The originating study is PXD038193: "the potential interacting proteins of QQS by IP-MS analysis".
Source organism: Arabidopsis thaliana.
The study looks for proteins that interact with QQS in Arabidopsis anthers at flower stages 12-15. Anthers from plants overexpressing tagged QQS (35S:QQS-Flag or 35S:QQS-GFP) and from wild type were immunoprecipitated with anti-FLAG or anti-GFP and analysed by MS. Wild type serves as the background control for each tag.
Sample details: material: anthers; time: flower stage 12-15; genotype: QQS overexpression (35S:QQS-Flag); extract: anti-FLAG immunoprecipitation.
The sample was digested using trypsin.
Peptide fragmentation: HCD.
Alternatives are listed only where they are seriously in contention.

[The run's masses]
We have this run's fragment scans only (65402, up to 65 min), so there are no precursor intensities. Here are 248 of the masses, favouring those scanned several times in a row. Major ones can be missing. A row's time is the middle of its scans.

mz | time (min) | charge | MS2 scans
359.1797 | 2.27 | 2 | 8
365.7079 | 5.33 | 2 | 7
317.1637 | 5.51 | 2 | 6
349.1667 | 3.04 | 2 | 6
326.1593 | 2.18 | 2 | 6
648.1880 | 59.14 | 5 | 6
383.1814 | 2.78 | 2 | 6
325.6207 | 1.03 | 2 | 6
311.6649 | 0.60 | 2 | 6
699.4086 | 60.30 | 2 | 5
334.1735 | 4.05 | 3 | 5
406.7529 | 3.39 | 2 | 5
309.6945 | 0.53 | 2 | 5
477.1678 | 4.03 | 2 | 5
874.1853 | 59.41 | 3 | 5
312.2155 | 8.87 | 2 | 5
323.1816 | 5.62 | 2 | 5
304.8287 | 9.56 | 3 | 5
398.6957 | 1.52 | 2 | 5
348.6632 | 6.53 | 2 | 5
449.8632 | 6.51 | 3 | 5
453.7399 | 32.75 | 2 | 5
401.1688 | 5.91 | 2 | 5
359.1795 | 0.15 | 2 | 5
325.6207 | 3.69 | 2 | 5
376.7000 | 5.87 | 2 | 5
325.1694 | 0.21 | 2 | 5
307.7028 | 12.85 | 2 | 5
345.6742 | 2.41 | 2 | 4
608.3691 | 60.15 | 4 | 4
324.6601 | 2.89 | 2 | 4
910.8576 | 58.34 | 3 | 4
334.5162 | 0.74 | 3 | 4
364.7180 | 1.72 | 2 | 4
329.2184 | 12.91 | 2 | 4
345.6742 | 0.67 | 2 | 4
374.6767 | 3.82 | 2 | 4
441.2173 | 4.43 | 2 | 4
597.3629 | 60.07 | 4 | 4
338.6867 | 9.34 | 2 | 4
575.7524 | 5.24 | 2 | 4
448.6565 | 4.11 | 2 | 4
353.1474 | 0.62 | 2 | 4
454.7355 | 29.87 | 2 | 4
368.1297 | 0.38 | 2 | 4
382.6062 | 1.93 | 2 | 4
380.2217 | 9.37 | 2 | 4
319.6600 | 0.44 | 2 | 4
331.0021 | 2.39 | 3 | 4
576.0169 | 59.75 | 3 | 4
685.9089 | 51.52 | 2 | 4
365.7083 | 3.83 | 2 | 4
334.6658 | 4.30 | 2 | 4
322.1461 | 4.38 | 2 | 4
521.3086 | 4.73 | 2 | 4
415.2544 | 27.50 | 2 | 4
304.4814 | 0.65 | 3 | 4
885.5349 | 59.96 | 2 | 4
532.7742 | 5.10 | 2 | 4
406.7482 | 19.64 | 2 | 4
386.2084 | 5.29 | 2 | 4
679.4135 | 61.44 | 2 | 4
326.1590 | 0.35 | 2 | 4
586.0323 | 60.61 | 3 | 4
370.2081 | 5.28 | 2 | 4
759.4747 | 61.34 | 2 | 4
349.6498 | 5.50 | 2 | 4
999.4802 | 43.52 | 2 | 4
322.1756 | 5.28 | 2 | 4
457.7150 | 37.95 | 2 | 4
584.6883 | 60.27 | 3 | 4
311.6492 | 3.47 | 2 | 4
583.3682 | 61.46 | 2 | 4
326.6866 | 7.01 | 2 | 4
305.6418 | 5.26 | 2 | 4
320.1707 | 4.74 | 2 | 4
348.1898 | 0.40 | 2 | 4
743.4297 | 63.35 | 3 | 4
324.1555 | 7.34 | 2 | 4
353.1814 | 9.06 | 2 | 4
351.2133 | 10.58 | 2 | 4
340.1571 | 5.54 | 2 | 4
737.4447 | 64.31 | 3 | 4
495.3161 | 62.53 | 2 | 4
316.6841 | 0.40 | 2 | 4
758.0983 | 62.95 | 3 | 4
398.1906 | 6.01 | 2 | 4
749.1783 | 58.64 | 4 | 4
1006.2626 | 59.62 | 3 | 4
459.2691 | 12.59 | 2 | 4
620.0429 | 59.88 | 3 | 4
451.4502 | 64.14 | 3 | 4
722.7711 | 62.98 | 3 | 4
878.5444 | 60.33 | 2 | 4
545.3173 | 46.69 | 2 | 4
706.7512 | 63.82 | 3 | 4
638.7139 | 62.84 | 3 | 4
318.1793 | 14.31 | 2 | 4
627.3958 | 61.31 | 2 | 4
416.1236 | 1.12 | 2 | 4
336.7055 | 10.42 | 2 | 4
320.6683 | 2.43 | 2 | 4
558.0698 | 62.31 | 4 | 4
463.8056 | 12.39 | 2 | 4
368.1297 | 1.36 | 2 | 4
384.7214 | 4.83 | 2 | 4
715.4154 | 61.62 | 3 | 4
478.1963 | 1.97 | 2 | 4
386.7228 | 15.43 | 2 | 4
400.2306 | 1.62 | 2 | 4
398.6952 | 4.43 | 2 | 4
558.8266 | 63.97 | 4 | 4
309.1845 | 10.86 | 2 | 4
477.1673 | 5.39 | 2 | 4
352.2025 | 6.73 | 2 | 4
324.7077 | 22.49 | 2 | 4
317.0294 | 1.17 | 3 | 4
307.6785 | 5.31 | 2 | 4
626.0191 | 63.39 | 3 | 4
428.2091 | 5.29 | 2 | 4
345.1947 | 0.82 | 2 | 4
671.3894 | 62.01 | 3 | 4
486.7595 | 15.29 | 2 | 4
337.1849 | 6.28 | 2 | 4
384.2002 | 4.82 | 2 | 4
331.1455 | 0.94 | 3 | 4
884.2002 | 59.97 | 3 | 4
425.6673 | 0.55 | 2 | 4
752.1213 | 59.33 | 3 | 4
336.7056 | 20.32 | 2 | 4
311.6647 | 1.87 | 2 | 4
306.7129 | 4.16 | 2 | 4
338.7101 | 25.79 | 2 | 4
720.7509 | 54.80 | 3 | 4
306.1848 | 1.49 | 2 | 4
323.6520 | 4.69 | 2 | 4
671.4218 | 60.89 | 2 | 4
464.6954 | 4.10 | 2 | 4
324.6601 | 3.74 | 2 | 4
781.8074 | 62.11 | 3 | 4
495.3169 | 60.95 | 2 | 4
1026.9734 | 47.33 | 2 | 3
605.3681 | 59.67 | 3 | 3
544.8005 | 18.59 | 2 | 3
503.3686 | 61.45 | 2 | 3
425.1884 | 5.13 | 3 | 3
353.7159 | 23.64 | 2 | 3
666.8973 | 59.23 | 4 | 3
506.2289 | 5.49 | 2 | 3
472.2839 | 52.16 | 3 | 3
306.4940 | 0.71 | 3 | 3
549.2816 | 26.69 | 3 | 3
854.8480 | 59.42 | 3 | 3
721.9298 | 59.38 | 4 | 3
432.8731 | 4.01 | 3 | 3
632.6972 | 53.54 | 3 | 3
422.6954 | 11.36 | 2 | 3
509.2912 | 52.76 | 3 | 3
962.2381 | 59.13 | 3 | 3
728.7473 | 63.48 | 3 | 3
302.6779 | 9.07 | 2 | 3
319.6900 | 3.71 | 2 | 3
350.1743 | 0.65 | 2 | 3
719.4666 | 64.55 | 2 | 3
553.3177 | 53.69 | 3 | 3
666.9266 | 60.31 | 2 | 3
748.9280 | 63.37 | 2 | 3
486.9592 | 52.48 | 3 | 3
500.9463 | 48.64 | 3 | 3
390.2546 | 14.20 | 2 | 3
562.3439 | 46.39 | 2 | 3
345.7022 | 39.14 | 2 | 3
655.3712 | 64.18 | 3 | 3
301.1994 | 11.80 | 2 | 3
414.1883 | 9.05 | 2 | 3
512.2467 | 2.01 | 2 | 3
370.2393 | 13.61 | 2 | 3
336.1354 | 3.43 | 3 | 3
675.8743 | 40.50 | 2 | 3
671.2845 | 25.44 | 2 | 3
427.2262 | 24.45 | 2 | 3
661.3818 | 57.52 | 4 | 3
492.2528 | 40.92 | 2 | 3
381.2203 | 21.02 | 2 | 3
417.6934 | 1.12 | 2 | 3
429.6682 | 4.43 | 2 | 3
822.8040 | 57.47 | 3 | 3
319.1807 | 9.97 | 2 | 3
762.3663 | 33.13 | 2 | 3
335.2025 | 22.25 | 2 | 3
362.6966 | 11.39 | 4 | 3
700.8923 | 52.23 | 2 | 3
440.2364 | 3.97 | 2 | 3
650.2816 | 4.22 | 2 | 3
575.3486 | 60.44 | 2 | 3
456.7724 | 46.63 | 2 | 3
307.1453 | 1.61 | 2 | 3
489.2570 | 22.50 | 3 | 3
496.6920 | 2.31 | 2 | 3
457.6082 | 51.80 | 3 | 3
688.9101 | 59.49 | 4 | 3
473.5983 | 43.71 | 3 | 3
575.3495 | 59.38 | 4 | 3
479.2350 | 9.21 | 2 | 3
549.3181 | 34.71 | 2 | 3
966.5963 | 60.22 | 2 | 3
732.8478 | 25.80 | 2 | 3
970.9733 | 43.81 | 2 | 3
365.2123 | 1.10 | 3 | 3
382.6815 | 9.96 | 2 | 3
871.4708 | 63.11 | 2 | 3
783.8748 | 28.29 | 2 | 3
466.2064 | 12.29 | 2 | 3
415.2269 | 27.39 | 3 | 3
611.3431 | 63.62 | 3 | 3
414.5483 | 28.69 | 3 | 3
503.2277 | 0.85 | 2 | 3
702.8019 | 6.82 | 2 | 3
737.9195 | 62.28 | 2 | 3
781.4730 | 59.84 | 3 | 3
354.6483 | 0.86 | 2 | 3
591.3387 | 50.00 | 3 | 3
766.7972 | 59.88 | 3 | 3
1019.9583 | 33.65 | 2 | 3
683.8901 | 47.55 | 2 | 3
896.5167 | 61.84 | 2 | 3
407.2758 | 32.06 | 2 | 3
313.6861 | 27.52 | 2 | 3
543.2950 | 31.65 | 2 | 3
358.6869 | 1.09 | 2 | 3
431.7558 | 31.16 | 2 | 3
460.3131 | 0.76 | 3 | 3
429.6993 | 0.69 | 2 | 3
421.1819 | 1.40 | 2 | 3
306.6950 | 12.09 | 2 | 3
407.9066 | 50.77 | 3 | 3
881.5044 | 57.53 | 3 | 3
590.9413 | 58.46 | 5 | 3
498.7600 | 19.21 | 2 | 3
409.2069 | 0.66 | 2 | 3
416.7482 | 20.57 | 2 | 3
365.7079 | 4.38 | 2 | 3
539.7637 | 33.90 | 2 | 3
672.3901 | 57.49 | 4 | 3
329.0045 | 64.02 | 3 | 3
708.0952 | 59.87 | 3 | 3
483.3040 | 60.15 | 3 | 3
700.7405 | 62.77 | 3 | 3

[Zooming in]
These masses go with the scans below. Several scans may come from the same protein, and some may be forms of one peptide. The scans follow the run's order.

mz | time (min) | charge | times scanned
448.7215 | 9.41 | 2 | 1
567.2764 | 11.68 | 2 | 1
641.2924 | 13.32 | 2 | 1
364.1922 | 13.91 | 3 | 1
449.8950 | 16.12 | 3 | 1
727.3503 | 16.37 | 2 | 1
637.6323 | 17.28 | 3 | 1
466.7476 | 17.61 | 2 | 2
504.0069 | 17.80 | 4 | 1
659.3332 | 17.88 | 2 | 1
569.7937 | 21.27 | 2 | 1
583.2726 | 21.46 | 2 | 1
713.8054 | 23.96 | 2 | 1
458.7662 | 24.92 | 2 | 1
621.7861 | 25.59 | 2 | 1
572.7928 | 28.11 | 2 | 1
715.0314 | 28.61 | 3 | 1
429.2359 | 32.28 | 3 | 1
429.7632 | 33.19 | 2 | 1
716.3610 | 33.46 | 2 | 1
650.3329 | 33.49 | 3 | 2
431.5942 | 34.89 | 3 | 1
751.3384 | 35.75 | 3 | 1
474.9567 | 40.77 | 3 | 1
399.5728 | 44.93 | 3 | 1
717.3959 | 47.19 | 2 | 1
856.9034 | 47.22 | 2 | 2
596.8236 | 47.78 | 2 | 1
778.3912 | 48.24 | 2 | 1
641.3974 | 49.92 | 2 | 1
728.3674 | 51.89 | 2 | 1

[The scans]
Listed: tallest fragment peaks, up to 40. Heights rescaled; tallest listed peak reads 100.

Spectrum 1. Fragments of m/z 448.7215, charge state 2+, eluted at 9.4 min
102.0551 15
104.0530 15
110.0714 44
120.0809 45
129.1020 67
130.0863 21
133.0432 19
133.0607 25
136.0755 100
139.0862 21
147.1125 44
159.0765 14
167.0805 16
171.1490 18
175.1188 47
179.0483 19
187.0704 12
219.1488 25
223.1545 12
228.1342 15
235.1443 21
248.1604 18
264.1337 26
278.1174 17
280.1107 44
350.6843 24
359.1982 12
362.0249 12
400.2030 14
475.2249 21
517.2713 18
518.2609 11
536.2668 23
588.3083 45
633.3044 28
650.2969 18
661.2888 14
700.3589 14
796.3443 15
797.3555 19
Explained peaks: y(1) 147.1125, y(2) 248.1604, y(6) 650.2969, y(7) 797.3555, y(1)-18 129.1020, y(1)-17 130.0863, y(5)-18 517.2713, a(2) 219.1488, immonium F 120.0809
Peptide matches:
#1 VFDADTTK (confidence 98%)

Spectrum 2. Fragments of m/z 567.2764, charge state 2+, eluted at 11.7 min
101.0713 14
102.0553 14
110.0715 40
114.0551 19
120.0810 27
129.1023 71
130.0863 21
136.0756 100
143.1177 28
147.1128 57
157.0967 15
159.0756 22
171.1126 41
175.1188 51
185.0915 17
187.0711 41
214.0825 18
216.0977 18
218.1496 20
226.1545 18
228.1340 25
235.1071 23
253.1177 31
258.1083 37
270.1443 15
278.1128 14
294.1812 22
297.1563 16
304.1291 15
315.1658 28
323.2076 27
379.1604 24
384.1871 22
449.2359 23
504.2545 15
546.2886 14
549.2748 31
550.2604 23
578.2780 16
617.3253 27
Explained peaks: y(1) 147.1128, y(4) 449.2359, y(5) 578.2780, b(1) 114.0551, y(1)-18 129.1023, y(1)-17 130.0863, immonium E 102.0553
Peptide matches:
#1 [Acetyl]-ANTNLESTNK (confidence 90%)

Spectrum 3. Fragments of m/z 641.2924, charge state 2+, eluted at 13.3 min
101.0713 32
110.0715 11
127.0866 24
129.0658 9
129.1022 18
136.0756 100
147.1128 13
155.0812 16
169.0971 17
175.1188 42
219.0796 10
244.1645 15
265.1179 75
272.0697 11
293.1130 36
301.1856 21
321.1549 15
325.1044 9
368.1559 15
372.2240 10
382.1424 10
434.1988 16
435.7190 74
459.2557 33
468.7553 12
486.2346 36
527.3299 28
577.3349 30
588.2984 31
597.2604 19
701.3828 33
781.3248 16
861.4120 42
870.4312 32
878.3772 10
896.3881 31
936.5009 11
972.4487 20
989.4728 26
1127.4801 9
Explained peaks: y(1) 147.1128, y(2) 244.1645, y(3) 301.1856, y(4) 372.2240, y(5) 459.2557, y(6) 588.2984, y(7) 701.3828, y(8) 861.4120, y(9) 989.4728, b(2) 293.1130, y(1)-18 129.1022, y(9)-17 972.4487, y(9)-18^2 486.2346, a(2) 265.1179, internal GP-28 127.0866, internal AG 129.0658, internal GP 155.0812, immonium Q 101.0713, immonium Y 136.0756
Peptide matches:
#1 YEQC[Carbamidomethyl]LESAGPK (confidence 99%)

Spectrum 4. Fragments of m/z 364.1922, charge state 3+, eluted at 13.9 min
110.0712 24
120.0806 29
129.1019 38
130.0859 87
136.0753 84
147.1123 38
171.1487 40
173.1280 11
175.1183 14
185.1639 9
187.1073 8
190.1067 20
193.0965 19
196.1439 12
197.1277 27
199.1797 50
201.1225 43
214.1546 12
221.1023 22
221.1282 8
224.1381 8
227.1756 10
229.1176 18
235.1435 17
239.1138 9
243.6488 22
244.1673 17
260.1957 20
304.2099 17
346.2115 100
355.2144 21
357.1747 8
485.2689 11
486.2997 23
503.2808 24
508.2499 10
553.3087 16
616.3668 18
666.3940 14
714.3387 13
Explained peaks: y(1) 147.1123, y(6) 714.3387, y(1)-18 129.1019, y(1)-17 130.0859, a(2) 235.1435, immonium H 110.0712, immonium Y 136.0753
Peptide matches:
#1 YVLDSEHVK as its M+1 isotope (confidence 35%)
#2 VEQGSGC[Carbamidomethyl]LIK (confidence 15%)

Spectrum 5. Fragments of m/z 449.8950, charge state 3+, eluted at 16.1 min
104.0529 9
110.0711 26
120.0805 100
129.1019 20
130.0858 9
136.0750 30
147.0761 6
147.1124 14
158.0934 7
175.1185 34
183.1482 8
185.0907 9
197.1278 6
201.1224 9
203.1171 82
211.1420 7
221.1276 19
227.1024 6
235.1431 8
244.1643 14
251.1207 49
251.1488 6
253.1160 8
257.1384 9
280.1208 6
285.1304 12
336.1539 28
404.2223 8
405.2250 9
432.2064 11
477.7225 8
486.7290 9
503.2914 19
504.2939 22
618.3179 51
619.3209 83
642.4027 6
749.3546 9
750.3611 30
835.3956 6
Explained peaks: y(1) 147.1124, y(9) 835.3956, y(10)^2 486.7290, y(1)-18 129.1019, y(1)-17 130.0858, y(2)-17 201.1224, y(10)-18^2 477.7225, a(2) 235.1431, immonium M 104.0529, immonium H 110.0711, immonium Y 136.0750
Peptide matches:
#1 VYLHTADAGMAAK (confidence 90%)

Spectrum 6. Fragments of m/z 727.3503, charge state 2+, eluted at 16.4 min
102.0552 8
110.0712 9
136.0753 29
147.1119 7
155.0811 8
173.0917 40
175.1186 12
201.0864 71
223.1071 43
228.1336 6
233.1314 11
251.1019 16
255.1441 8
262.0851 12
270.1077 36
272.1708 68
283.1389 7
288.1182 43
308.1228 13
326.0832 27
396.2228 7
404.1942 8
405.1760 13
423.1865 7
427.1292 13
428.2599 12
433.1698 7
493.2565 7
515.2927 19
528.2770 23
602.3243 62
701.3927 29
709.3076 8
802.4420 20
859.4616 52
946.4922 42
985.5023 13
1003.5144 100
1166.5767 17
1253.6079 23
Explained peaks: y(1) 175.1186, y(2) 272.1708, y(4) 428.2599, y(5) 515.2927, y(6) 602.3243, y(7) 701.3927, y(8) 802.4420, y(9) 859.4616, y(10) 946.4922, y(11) 1003.5144, y(12) 1166.5767, y(13) 1253.6079, b(2) 201.0864, b(3) 288.1182, y(2)-17 255.1441, y(11)-18 985.5023, y(11)-18^2 493.2565, b(3)-18 270.1077, b(4)-18 433.1698, a(2) 173.0917, internal SY-28 223.1071, internal SY 251.1019, internal SYG 308.1228, immonium E 102.0552, immonium Y 136.0753
Peptide matches:
#1 AESYGSGTVSSGVPR (confidence 99%)

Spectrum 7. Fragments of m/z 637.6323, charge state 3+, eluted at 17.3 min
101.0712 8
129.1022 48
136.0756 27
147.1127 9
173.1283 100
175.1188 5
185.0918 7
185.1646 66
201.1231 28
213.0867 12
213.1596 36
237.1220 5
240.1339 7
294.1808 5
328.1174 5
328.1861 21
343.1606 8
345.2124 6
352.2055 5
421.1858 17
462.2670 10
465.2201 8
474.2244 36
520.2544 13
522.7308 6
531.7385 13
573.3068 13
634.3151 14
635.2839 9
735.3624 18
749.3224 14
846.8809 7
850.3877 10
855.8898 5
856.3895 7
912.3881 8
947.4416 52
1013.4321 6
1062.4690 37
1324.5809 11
Explained peaks: y(1) 147.1127, y(4) 421.1858, y(5) 520.2544, y(6) 635.2839, y(7) 749.3224, y(8) 912.3881, y(9) 1013.4321, y(12) 1324.5809, y(15)^2 855.8898, b(2) 201.1231, y(1)-18 129.1022, y(15)-18^2 846.8809, a(2) 173.1283, immonium Y 136.0756, y(15)^2 13C 856.3895
Peptide matches:
#1 TVEEKPDVTYNDVGGC[Carbamidomethyl]K (confidence 99%)

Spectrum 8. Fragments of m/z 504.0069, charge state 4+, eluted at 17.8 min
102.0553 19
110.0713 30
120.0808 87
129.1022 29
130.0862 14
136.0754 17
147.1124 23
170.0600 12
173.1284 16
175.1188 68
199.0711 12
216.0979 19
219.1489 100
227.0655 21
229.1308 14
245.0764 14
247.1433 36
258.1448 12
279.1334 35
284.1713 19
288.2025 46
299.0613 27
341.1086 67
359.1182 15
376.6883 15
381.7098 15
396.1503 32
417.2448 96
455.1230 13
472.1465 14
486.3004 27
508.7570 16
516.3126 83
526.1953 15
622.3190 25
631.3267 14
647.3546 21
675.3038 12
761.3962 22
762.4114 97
Explained peaks: y(1) 147.1124, y(2) 284.1713, y(6)^2 376.6883, b(10)^2 631.3267, y(1)-18 129.1022, y(1)-17 130.0862, b(8)-18^2 508.7570, b(10)-18^2 622.3190, a(1) 102.0553, immonium H 110.0713
Peptide matches:
#1 EWNRPLHTLNPQQDHK (confidence 60%)
Another precursor seems to contribute: EDNMVEIR, charge 2, m/z 503.24; its peaks: y(1) 175.1188, b(2) 245.0764, y(2) 288.2025, b(3) 359.1182, y(3) 417.2448, y(4) 516.3126, y(5) 647.3546, y(6) 761.3962

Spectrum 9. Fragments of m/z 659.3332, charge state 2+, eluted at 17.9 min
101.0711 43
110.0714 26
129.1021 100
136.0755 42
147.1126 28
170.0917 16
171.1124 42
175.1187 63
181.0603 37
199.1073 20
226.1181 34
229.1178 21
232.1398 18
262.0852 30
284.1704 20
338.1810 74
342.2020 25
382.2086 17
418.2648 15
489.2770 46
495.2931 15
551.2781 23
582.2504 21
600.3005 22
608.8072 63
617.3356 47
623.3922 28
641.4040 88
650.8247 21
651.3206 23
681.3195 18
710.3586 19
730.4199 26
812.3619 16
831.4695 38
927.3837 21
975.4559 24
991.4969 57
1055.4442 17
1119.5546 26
Explained peaks: y(1) 175.1187, y(2) 232.1398, y(5) 489.2770, y(6) 617.3356, y(7) 730.4199, y(8) 831.4695, y(9) 991.4969, y(10) 1119.5546, y(11)^2 608.8072, b(2) 199.1073, y(10)-18^2 551.2781, b(7)-17 812.3619, a(2) 171.1124, parent-17^2 650.8247, immonium Q 101.0711, parent-17^2 13C 651.3206
Peptide matches:
#1 TPQC[Carbamidomethyl]TIQGSIGR (confidence 99%)

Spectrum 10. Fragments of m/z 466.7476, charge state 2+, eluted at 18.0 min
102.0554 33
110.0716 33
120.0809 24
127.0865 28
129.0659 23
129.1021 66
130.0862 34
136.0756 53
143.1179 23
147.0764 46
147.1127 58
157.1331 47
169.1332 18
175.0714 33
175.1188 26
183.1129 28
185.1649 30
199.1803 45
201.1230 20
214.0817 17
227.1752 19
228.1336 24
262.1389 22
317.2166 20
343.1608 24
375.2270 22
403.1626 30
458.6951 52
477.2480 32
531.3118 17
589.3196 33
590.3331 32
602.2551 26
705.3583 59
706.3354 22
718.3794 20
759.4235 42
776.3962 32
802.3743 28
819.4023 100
Explained peaks: y(1) 147.1127, y(3) 317.2166, y(4) 477.2480, y(5) 590.3331, y(6) 705.3583, y(7) 819.4023, b(2) 228.1336, b(3) 343.1608, y(1)-18 129.1021, y(1)-17 130.0862, y(7)-17 802.3743
Peptide matches:
#1 INDLC[Carbamidomethyl]GIK (confidence 99%)

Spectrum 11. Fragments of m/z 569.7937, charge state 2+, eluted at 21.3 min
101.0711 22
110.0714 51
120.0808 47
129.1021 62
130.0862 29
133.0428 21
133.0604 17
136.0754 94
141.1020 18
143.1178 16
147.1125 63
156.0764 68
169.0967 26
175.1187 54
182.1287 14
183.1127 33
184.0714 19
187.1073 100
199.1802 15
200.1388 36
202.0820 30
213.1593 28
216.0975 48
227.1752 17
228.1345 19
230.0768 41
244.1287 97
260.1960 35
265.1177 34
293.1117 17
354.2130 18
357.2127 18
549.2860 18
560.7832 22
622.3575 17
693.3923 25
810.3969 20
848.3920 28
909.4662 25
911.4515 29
Explained peaks: y(1) 147.1125, y(2) 260.1960, y(5) 549.2860, y(7) 810.3969, y(8) 911.4515, b(2) 228.1345, y(1)-18 129.1021, y(1)-17 130.0862, y(3)-18 357.2127, a(1) 101.0711, a(2) 200.1388, parent-18^2 560.7832, immonium F 120.0808
Peptide matches:
#1 QVTNFSSDLK (confidence 85%)

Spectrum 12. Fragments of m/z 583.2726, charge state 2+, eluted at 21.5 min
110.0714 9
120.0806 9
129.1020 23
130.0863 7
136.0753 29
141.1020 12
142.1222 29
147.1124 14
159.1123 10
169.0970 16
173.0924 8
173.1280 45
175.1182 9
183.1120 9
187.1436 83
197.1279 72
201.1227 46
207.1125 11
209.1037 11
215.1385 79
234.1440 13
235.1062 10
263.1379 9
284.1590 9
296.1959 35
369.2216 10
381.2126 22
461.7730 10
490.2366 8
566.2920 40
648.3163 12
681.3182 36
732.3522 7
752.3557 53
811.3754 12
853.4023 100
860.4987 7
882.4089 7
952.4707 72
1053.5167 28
Explained peaks: y(1) 175.1182, y(6) 648.3163, y(7) 811.3754, y(8) 882.4089, y(9)^2 490.2366, immonium Y 136.0753
Peptide matches:
#1 DAPAYGADVMR (confidence 90%)
Another precursor seems to contribute: ITVTADGQFSK, charge 2, m/z 583.81; its peaks: y(1) 147.1124, b(2) 215.1385, y(2) 234.1440, y(3) 381.2126, y(5) 566.2920, y(6) 681.3182, y(7) 752.3557, y(8) 853.4023, y(9) 952.4707, y(10) 1053.5167

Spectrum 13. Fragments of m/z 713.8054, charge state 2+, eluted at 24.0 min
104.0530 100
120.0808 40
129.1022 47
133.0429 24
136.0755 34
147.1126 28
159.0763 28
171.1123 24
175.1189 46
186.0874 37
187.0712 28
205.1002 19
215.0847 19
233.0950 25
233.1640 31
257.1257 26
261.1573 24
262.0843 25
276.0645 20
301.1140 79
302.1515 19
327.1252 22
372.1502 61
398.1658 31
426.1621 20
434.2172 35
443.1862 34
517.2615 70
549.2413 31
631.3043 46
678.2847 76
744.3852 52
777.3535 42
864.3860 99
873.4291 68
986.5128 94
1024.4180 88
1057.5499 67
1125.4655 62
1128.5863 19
Explained peaks: y(1) 175.1189, y(3) 434.2172, y(4) 549.2413, y(5) 678.2847, y(6) 777.3535, y(7) 864.3860, y(8) 1024.4180, y(9) 1125.4655, b(2) 171.1123, b(3) 302.1515, immonium M 104.0530, immonium C(cam) 133.0429
Peptide matches:
#1 LGMTC[Carbamidomethyl]SVEDC[Carbamidomethyl]VR (confidence 90%)

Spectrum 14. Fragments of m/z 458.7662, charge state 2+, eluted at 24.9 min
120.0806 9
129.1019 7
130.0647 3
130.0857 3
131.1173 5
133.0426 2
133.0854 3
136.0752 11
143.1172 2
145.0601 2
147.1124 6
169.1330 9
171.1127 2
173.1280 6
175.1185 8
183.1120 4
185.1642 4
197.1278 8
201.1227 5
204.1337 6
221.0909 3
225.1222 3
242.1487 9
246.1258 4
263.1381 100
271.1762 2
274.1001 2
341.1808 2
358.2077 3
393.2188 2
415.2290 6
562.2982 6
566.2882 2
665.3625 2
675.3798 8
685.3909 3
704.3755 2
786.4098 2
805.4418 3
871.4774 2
Explained peaks: y(1) 147.1124, y(3) 358.2077, y(4) 415.2290, y(5) 562.2982, y(6) 675.3798, b(2) 242.1487, y(1)-18 129.1019, y(1)-17 130.0857, y(3)-17 341.1808, y(7)-17 786.4098, b(2)-17 225.1222, immonium F 120.0806
Peptide matches:
#1 IQIFGPNK (confidence 50%)
#2 LQIFGPNK (confidence 50%)

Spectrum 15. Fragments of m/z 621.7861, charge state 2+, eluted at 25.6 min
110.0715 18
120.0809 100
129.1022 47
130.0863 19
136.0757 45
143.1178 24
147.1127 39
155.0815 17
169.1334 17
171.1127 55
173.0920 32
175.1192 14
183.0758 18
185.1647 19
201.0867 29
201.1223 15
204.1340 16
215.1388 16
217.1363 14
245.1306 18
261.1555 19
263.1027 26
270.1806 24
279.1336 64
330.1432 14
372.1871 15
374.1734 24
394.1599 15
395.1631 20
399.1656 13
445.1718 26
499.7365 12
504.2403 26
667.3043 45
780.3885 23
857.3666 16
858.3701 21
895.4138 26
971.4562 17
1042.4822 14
Explained peaks: y(1) 147.1127, y(2) 261.1555, y(4) 504.2403, y(5) 667.3043, y(6) 780.3885, y(7) 895.4138, y(8) 1042.4822, b(2) 201.0867, y(1)-18 129.1022, y(1)-17 130.0863, y(3)-17 372.1871, b(2)-18 183.0758, b(3)-18 330.1432, b(4)-18 445.1718, a(2) 173.0920, internal FD 263.1027, immonium F 120.0809, immonium Y 136.0757
Peptide matches:
#1 EAFDLYDQNK (confidence 99%)

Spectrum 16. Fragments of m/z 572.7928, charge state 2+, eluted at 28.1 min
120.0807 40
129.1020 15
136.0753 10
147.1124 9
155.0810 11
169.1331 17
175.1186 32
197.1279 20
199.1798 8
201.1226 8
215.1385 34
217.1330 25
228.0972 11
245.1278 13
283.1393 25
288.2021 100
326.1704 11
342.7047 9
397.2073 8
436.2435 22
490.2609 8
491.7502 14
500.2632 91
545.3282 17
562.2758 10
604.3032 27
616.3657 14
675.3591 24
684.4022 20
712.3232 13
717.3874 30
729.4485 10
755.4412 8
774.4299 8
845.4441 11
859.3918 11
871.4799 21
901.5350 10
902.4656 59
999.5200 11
Explained peaks: y(1) 175.1186, y(4) 562.2758, y(5) 675.3591, y(6) 774.4299, y(7) 871.4799, y(7)^2 436.2435
Peptide matches:
#1 DGTPVLC[Carbamidomethyl]LNR (confidence 90%)

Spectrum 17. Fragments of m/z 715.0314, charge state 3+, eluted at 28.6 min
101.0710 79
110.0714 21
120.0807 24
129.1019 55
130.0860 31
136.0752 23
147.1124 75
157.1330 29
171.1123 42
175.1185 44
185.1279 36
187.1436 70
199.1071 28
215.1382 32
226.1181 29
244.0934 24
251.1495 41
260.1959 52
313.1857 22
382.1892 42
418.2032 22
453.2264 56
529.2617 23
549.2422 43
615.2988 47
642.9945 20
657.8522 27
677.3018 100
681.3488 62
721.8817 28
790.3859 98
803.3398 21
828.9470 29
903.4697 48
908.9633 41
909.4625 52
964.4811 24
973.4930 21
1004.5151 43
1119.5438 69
Explained peaks: y(1) 147.1124, y(2) 260.1959, y(13)^2 657.8522, y(14)^2 721.8817, y(16)^2 828.9470, y(17)^2 908.9633, y(19)^3 681.3488, b(2) 199.1071, y(1)-18 129.1019, y(1)-17 130.0860, y(18)-17^2 964.4811, a(2) 171.1123, immonium Q 101.0710, y(17)^2 13C 909.4625
Peptide matches:
#1 TPQC[Carbamidomethyl]TIQGSIGRPGDDTVLK (confidence 90%)

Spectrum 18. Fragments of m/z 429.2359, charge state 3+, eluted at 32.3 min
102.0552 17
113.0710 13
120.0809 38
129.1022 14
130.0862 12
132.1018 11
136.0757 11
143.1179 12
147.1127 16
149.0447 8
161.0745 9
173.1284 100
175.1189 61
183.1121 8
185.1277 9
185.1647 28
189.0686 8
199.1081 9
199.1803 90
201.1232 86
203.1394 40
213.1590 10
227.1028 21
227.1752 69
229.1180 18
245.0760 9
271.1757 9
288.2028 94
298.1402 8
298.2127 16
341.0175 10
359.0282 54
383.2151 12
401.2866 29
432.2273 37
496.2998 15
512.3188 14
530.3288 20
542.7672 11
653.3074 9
Explained peaks: y(1) 175.1189, y(3) 383.2151, y(4) 496.2998, b(2) 213.1590, a(2) 185.1647, immonium E 102.0552, immonium F 120.0809
Peptide matches:
#1 VLFSDEVIAHR (confidence 80%)

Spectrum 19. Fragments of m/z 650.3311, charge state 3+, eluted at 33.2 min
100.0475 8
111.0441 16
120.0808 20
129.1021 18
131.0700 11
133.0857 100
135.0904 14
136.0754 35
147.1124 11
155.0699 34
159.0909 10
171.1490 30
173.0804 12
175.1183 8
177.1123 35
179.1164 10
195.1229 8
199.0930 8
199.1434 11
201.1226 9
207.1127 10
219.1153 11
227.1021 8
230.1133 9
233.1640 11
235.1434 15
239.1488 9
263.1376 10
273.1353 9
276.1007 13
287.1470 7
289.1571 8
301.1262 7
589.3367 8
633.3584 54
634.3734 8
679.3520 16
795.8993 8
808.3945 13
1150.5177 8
Explained peaks: y(1) 147.1124, y(10) 1150.5177, b(2) 199.1434, y(1)-18 129.1021, a(2) 171.1490, immonium W 159.0909
Peptide matches:
#1 VVNWSLVTNGETEEDKK as its M+1 isotope (confidence 55%)

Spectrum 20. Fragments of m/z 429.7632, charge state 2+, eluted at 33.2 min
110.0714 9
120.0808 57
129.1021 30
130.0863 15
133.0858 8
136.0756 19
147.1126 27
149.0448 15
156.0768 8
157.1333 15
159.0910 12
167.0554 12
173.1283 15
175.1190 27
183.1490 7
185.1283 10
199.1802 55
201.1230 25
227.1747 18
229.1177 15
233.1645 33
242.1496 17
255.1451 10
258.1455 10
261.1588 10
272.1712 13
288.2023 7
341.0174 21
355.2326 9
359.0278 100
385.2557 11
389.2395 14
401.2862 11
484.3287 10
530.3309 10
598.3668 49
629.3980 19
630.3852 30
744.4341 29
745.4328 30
Explained peaks: y(1) 175.1190, y(2) 272.1712, y(3) 385.2557, y(4) 484.3287, y(5) 598.3668, y(6) 745.4328, b(2) 261.1588, y(2)-17 255.1451, a(2) 233.1645, immonium F 120.0808
Peptide matches:
#1 IFNVIPR (confidence 99%)

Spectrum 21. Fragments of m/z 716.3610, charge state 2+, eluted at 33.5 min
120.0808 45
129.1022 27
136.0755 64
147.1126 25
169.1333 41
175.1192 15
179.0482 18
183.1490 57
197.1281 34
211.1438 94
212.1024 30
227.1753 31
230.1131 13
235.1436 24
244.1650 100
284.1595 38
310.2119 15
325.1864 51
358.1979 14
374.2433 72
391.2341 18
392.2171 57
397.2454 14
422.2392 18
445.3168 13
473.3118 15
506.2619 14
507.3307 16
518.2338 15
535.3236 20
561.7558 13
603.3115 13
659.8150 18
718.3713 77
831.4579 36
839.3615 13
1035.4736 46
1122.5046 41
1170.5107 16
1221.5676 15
Explained peaks: y(1) 147.1126, y(3) 391.2341, y(8) 1035.4736, y(9) 1122.5046, y(9)^2 561.7558, y(10) 1221.5676, y(11)^2 659.8150, b(2) 211.1438, b(3) 310.2119, b(4) 397.2454, y(1)-18 129.1022, a(2) 183.1490, internal PVS 284.1595, immonium F 120.0808
Peptide matches:
#1 LPVSPVC[Carbamidomethyl]C[Carbamidomethyl]QPFK (confidence 98%)

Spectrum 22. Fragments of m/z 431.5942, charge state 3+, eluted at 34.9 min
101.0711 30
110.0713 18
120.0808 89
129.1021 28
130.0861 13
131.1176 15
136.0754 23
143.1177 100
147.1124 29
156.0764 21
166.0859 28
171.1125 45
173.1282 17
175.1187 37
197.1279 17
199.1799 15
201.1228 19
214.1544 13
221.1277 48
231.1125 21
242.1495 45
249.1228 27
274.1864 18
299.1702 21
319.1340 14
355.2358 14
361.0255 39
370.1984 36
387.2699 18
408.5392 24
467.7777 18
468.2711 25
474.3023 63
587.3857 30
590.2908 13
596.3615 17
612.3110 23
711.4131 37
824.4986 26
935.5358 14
Explained peaks: y(1) 147.1124, y(6) 711.4131, y(7) 824.4986, b(2) 171.1125, y(1)-18 129.1021, y(1)-17 130.0861, y(8)-17 935.5358, y(8)-18^2 467.7777, y(8)-17^2 468.2711, a(2) 143.1177, internal AGI 242.1495, internal GIQ 299.1702, internal IQL 355.2358, immonium Q 101.0711, immonium H 110.0713
Peptide matches:
#1 VAGIQLSINHLK (confidence 90%)

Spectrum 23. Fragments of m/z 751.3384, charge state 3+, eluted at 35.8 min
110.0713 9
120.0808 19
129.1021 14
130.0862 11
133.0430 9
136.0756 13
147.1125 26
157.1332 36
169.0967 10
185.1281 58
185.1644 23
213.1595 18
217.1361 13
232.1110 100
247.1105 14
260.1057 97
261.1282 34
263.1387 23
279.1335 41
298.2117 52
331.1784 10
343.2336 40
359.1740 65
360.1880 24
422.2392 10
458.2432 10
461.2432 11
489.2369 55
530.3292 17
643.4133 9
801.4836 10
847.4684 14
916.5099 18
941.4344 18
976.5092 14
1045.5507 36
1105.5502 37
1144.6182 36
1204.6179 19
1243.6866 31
Explained peaks: y(1) 147.1125, y(3) 422.2392, y(7) 941.4344, y(1)-18 129.1021, y(1)-17 130.0862, a(2) 217.1361, immonium H 110.0713, immonium F 120.0808
Peptide matches:
#1 MIGHVDTDGDGNVNFEEFQK (confidence 60%)
Another precursor seems to contribute: C[Carbamidomethyl]VVVEDSAIGLAAAK, charge 2, m/z 751.90; its peaks: b(2) 260.1057, b(3) 359.1740, b(4) 458.2432, y(6) 530.3292, y(7) 643.4133, y(9) 801.4836, y(10) 916.5099, y(11) 1045.5507, y(12) 1144.6182, y(13) 1243.6866

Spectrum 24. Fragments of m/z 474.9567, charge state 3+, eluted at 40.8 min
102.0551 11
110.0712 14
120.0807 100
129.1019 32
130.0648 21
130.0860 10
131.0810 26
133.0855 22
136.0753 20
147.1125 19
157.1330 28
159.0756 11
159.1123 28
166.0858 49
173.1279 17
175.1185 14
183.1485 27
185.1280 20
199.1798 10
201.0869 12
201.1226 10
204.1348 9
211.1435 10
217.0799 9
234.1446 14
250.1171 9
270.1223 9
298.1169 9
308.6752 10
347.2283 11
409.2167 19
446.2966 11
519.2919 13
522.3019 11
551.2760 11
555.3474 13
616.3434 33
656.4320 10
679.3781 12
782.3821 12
Explained peaks: y(1) 147.1125, y(2) 234.1446, y(3) 347.2283, y(4) 446.2966, y(6) 656.4320, y(10)^2 555.3474, b(2) 201.0869, y(1)-18 129.1019, y(1)-17 130.0860, a(1) 102.0551
Peptide matches:
#1 EAIPIKDPLVLSK (confidence 99%)

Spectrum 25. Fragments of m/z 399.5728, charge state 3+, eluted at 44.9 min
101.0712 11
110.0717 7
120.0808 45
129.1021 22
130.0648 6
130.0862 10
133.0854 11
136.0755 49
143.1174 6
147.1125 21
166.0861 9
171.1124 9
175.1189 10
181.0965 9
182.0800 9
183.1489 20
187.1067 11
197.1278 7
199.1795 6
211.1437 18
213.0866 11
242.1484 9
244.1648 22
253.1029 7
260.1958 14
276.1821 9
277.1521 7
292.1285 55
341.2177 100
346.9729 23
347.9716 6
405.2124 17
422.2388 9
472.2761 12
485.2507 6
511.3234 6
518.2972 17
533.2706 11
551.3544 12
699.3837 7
Explained peaks: y(1) 147.1125, y(2) 244.1648, y(3) 341.2177, y(3)^2 171.1124, y(5) 551.3544, y(5)^2 276.1821, b(2) 292.1285, b(3) 405.2124, b(4) 533.2706, y(1)-18 129.1021, y(1)-17 130.0862, internal IP-28 183.1489, internal IP 211.1437, internal QI 242.1484, immonium Q 101.0712, immonium Y 136.0755
Peptide matches:
#1 YQIQIPLPPK (confidence 99%)

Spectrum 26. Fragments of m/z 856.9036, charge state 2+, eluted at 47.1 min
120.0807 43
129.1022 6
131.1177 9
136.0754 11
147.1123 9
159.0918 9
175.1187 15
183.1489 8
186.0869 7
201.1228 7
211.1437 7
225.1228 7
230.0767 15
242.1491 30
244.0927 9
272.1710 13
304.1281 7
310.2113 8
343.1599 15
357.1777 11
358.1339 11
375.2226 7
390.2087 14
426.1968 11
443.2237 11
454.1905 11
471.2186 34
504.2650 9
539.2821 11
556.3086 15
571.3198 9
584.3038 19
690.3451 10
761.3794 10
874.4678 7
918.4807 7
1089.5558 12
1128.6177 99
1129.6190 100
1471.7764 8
Explained peaks: y(1) 147.1123, y(3) 375.2226, y(4) 504.2650, y(5) 690.3451, y(6) 761.3794, y(7) 874.4678, y(9) 1089.5558, y(1)-18 129.1022, b(3)-18 304.1281, immonium F 120.0807, immonium W 159.0918
Peptide matches:
#1 SSFNGMSQLAWEVEK (confidence 99%)
Another precursor seems to contribute: IQDNIPIC[Carbamidomethyl]AAIISQR, charge 2, m/z 856.47; its peaks: y(1) 175.1187, b(2) 242.1491, b(3) 357.1777, y(3) 390.2087, b(4) 471.2186, b(5) 584.3038, y(8) 918.4807, y(10) 1128.6177

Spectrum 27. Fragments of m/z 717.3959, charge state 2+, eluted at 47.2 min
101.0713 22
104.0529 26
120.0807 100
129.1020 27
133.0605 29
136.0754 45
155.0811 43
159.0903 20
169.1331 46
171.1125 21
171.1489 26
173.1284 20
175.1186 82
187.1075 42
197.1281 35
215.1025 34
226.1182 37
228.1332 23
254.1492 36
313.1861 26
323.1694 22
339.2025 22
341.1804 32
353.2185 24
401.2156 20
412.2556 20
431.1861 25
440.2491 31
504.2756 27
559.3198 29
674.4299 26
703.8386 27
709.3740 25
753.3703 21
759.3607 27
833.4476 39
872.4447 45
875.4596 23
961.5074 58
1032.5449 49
Explained peaks: no assignments
Peptide matches: not identified

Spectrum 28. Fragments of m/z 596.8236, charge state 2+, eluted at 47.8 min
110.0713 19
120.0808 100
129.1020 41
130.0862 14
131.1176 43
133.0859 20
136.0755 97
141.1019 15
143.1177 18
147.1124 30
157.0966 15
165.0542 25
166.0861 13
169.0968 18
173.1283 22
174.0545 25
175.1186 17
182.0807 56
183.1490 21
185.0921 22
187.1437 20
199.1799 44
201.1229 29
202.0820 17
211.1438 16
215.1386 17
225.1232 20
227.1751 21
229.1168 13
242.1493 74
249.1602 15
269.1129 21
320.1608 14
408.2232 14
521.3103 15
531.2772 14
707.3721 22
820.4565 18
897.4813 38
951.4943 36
Explained peaks: y(1) 147.1124, y(3) 408.2232, y(4) 521.3103, y(6) 707.3721, y(7) 820.4565, y(8) 951.4943, b(2) 242.1493, y(1)-18 129.1020, y(1)-17 130.0862, y(9)-18^2 531.2772, b(2)-17 225.1232, immonium F 120.0808
Peptide matches:
#1 IQMLADLNFK (confidence 99%)

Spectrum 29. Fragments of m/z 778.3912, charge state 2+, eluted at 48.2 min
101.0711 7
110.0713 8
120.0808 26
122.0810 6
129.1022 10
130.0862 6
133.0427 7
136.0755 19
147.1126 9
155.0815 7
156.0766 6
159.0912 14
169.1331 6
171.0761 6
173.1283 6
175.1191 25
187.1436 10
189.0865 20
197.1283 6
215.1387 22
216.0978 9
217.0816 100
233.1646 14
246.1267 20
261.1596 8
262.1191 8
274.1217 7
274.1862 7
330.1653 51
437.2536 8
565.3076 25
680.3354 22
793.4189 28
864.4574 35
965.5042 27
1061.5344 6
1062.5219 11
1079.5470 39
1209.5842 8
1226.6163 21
Explained peaks: y(1) 175.1191, y(2) 274.1862, y(3) 437.2536, y(4) 565.3076, y(5) 680.3354, y(6) 793.4189, y(7) 864.4574, y(8) 965.5042, y(9) 1079.5470, y(10) 1226.6163, b(2) 217.0816, b(3) 330.1653, y(9)-18 1061.5344, y(9)-17 1062.5219, y(10)-17 1209.5842, a(2) 189.0865, internal NT 216.0978, internal LF-28 233.1646, internal LF 261.1596, internal FN 262.1191, immonium Q 101.0711, immonium F 120.0808, immonium Y 136.0755
Peptide matches:
#1 SELFNTALDQYVR (confidence 99%)

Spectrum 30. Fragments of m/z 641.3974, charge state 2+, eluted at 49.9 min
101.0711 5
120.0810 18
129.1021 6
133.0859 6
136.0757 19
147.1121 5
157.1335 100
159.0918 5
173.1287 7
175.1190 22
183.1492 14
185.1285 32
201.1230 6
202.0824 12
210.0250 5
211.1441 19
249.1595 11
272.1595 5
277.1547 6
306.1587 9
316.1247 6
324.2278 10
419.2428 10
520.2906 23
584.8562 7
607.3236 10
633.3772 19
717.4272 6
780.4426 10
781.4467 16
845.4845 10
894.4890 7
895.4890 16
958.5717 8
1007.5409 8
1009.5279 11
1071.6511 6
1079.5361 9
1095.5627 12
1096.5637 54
Explained peaks: y(1) 175.1190, y(6) 717.4272, y(7) 845.4845, y(8) 958.5717, y(9) 1071.6511, y(10)^2 584.8562, b(2) 211.1441, b(3) 324.2278, a(2) 183.1492, immonium Q 101.0711
Peptide matches:
#1 LPLLQTLQISR (confidence 99%)

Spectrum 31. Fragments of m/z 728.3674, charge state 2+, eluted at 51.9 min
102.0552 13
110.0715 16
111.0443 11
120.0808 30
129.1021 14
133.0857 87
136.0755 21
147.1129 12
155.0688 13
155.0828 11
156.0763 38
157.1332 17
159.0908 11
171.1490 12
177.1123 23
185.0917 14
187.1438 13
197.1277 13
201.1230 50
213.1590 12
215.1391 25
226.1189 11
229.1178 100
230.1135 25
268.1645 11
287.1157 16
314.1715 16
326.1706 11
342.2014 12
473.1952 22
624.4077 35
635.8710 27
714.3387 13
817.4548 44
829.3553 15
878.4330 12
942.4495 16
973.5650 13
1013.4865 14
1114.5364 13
Explained peaks: no assignments
Peptide matches: no confident match

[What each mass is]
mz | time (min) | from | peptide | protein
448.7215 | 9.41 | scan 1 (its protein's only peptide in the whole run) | VFDADTTK | RPN5B (rests on one peptide)
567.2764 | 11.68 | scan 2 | [Acetyl]-ANTNLESTNK | CML26
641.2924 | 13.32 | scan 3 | YEQC[Carbamidomethyl]LESAGPK | Uncharacterized protein (A0A654F4R2)
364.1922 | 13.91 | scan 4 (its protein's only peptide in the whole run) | YVLDSEHVK as its M+1 isotope (only a guess) | At4g17270, if the peptide is right (rests on one peptide)
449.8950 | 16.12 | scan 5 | VYLHTADAGMAAK | OVA2
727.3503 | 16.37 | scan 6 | AESYGSGTVSSGVPR | HGPT
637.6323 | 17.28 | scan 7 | TVEEKPDVTYNDVGGC[Carbamidomethyl]K | RPT1A
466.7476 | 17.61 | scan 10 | INDLC[Carbamidomethyl]GIK | RPT1A (or a close relative)
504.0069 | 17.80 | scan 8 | EWNRPLHTLNPQQDHK (uncertain) | Trafficking protein particle complex subunit (A0A384KVJ5), if the peptide is right
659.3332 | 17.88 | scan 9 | TPQC[Carbamidomethyl]TIQGSIGR | GLUTRBP
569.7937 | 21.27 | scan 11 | QVTNFSSDLK | FIM5
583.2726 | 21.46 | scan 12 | DAPAYGADVMR | OVA2
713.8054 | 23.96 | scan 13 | LGMTC[Carbamidomethyl]SVEDC[Carbamidomethyl]VR | CML26
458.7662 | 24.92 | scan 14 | IQIFGPNK (I or L uncertain) | AHA2 (or a close relative)
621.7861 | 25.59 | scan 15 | EAFDLYDQNK | CML26
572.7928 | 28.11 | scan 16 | DGTPVLC[Carbamidomethyl]LNR | GLUTRBP
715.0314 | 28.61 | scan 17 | TPQC[Carbamidomethyl]TIQGSIGRPGDDTVLK | GLUTRBP
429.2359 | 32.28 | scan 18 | VLFSDEVIAHR (uncertain) | HGPT, if the peptide is right
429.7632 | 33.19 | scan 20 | IFNVIPR | PSD
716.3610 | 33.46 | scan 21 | LPVSPVC[Carbamidomethyl]C[Carbamidomethyl]QPFK | DHNAT1
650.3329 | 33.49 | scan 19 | VVNWSLVTNGETEEDKK as its M+1 isotope (uncertain) | FIM5, if the peptide is right
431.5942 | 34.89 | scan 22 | VAGIQLSINHLK | DHNAT1
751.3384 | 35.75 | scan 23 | MIGHVDTDGDGNVNFEEFQK (uncertain) | CML26, if the peptide is right
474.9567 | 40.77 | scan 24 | EAIPIKDPLVLSK | Uncharacterized protein (A0A654F4R2)
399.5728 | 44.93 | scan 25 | YQIQIPLPPK | RPT1A (or a close relative)
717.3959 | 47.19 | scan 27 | unknown | -
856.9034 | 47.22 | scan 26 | SSFNGMSQLAWEVEK | GLUTRBP
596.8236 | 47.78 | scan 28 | IQMLADLNFK | FIM5
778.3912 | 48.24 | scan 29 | SELFNTALDQYVR | Trafficking protein particle complex subunit (A0A384KVJ5)
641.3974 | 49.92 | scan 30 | LPLLQTLQISR | PSD
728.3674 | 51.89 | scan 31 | unknown | -

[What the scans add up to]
- Scans 2, 13 and 15: 3 peptides of Probable calcium-binding protein CML26 (CML26, Q9C9U8). These scans cover residues 2-11, 92-101 and 117-128 of its 163 residues. Scan 23 may belong here too.
- Scans 3 and 24: 2 peptides of Uncharacterized protein (AN1_LOCUS11999, A0A654F4R2). These scans cover residues 249-261 and 626-636 of its 865 residues.
- Scans 5 and 12: 2 peptides of Isoleucine--tRNA ligase, chloroplastic/mitochondrial (OVA2, Q8RXK8). These scans cover residues 746-756 and 976-988 of its 1093 residues.
- Scans 7, 10 and 25: 3 peptides of 26S proteasome regulatory subunit 7 homolog A (RPT1A, Q9SSB5). These scans cover residues 52-59, 140-149 and 158-174 of its 426 residues. 2 of the peptides could also come from a close relative.
- Scans 9, 16, 17 and 26: 4 peptides of Glutamyl-tRNA reductase-binding protein, chloroplastic (GLUTRBP, Q9LU39). These scans cover residues 98-107, 128-147 and 275-289 of its 317 residues.
- Scans 11 and 28: 2 peptides of Fimbrin-5 (FIM5, Q9FKI0). These scans cover residues 237-246 and 289-298 of its 687 residues. Scan 19 may belong here too.
- Scans 20 and 30: 2 peptides of Exportin-T (PSD, Q7PC79). These scans cover residues 273-283 and 779-785 of its 988 residues.
- Scans 21 and 22: 2 peptides of 1,4-dihydroxy-2-naphthoyl-CoA thioesterase 1 (DHNAT1, Q9SX65). These scans cover residues 34-45 and 73-84 of its 156 residues.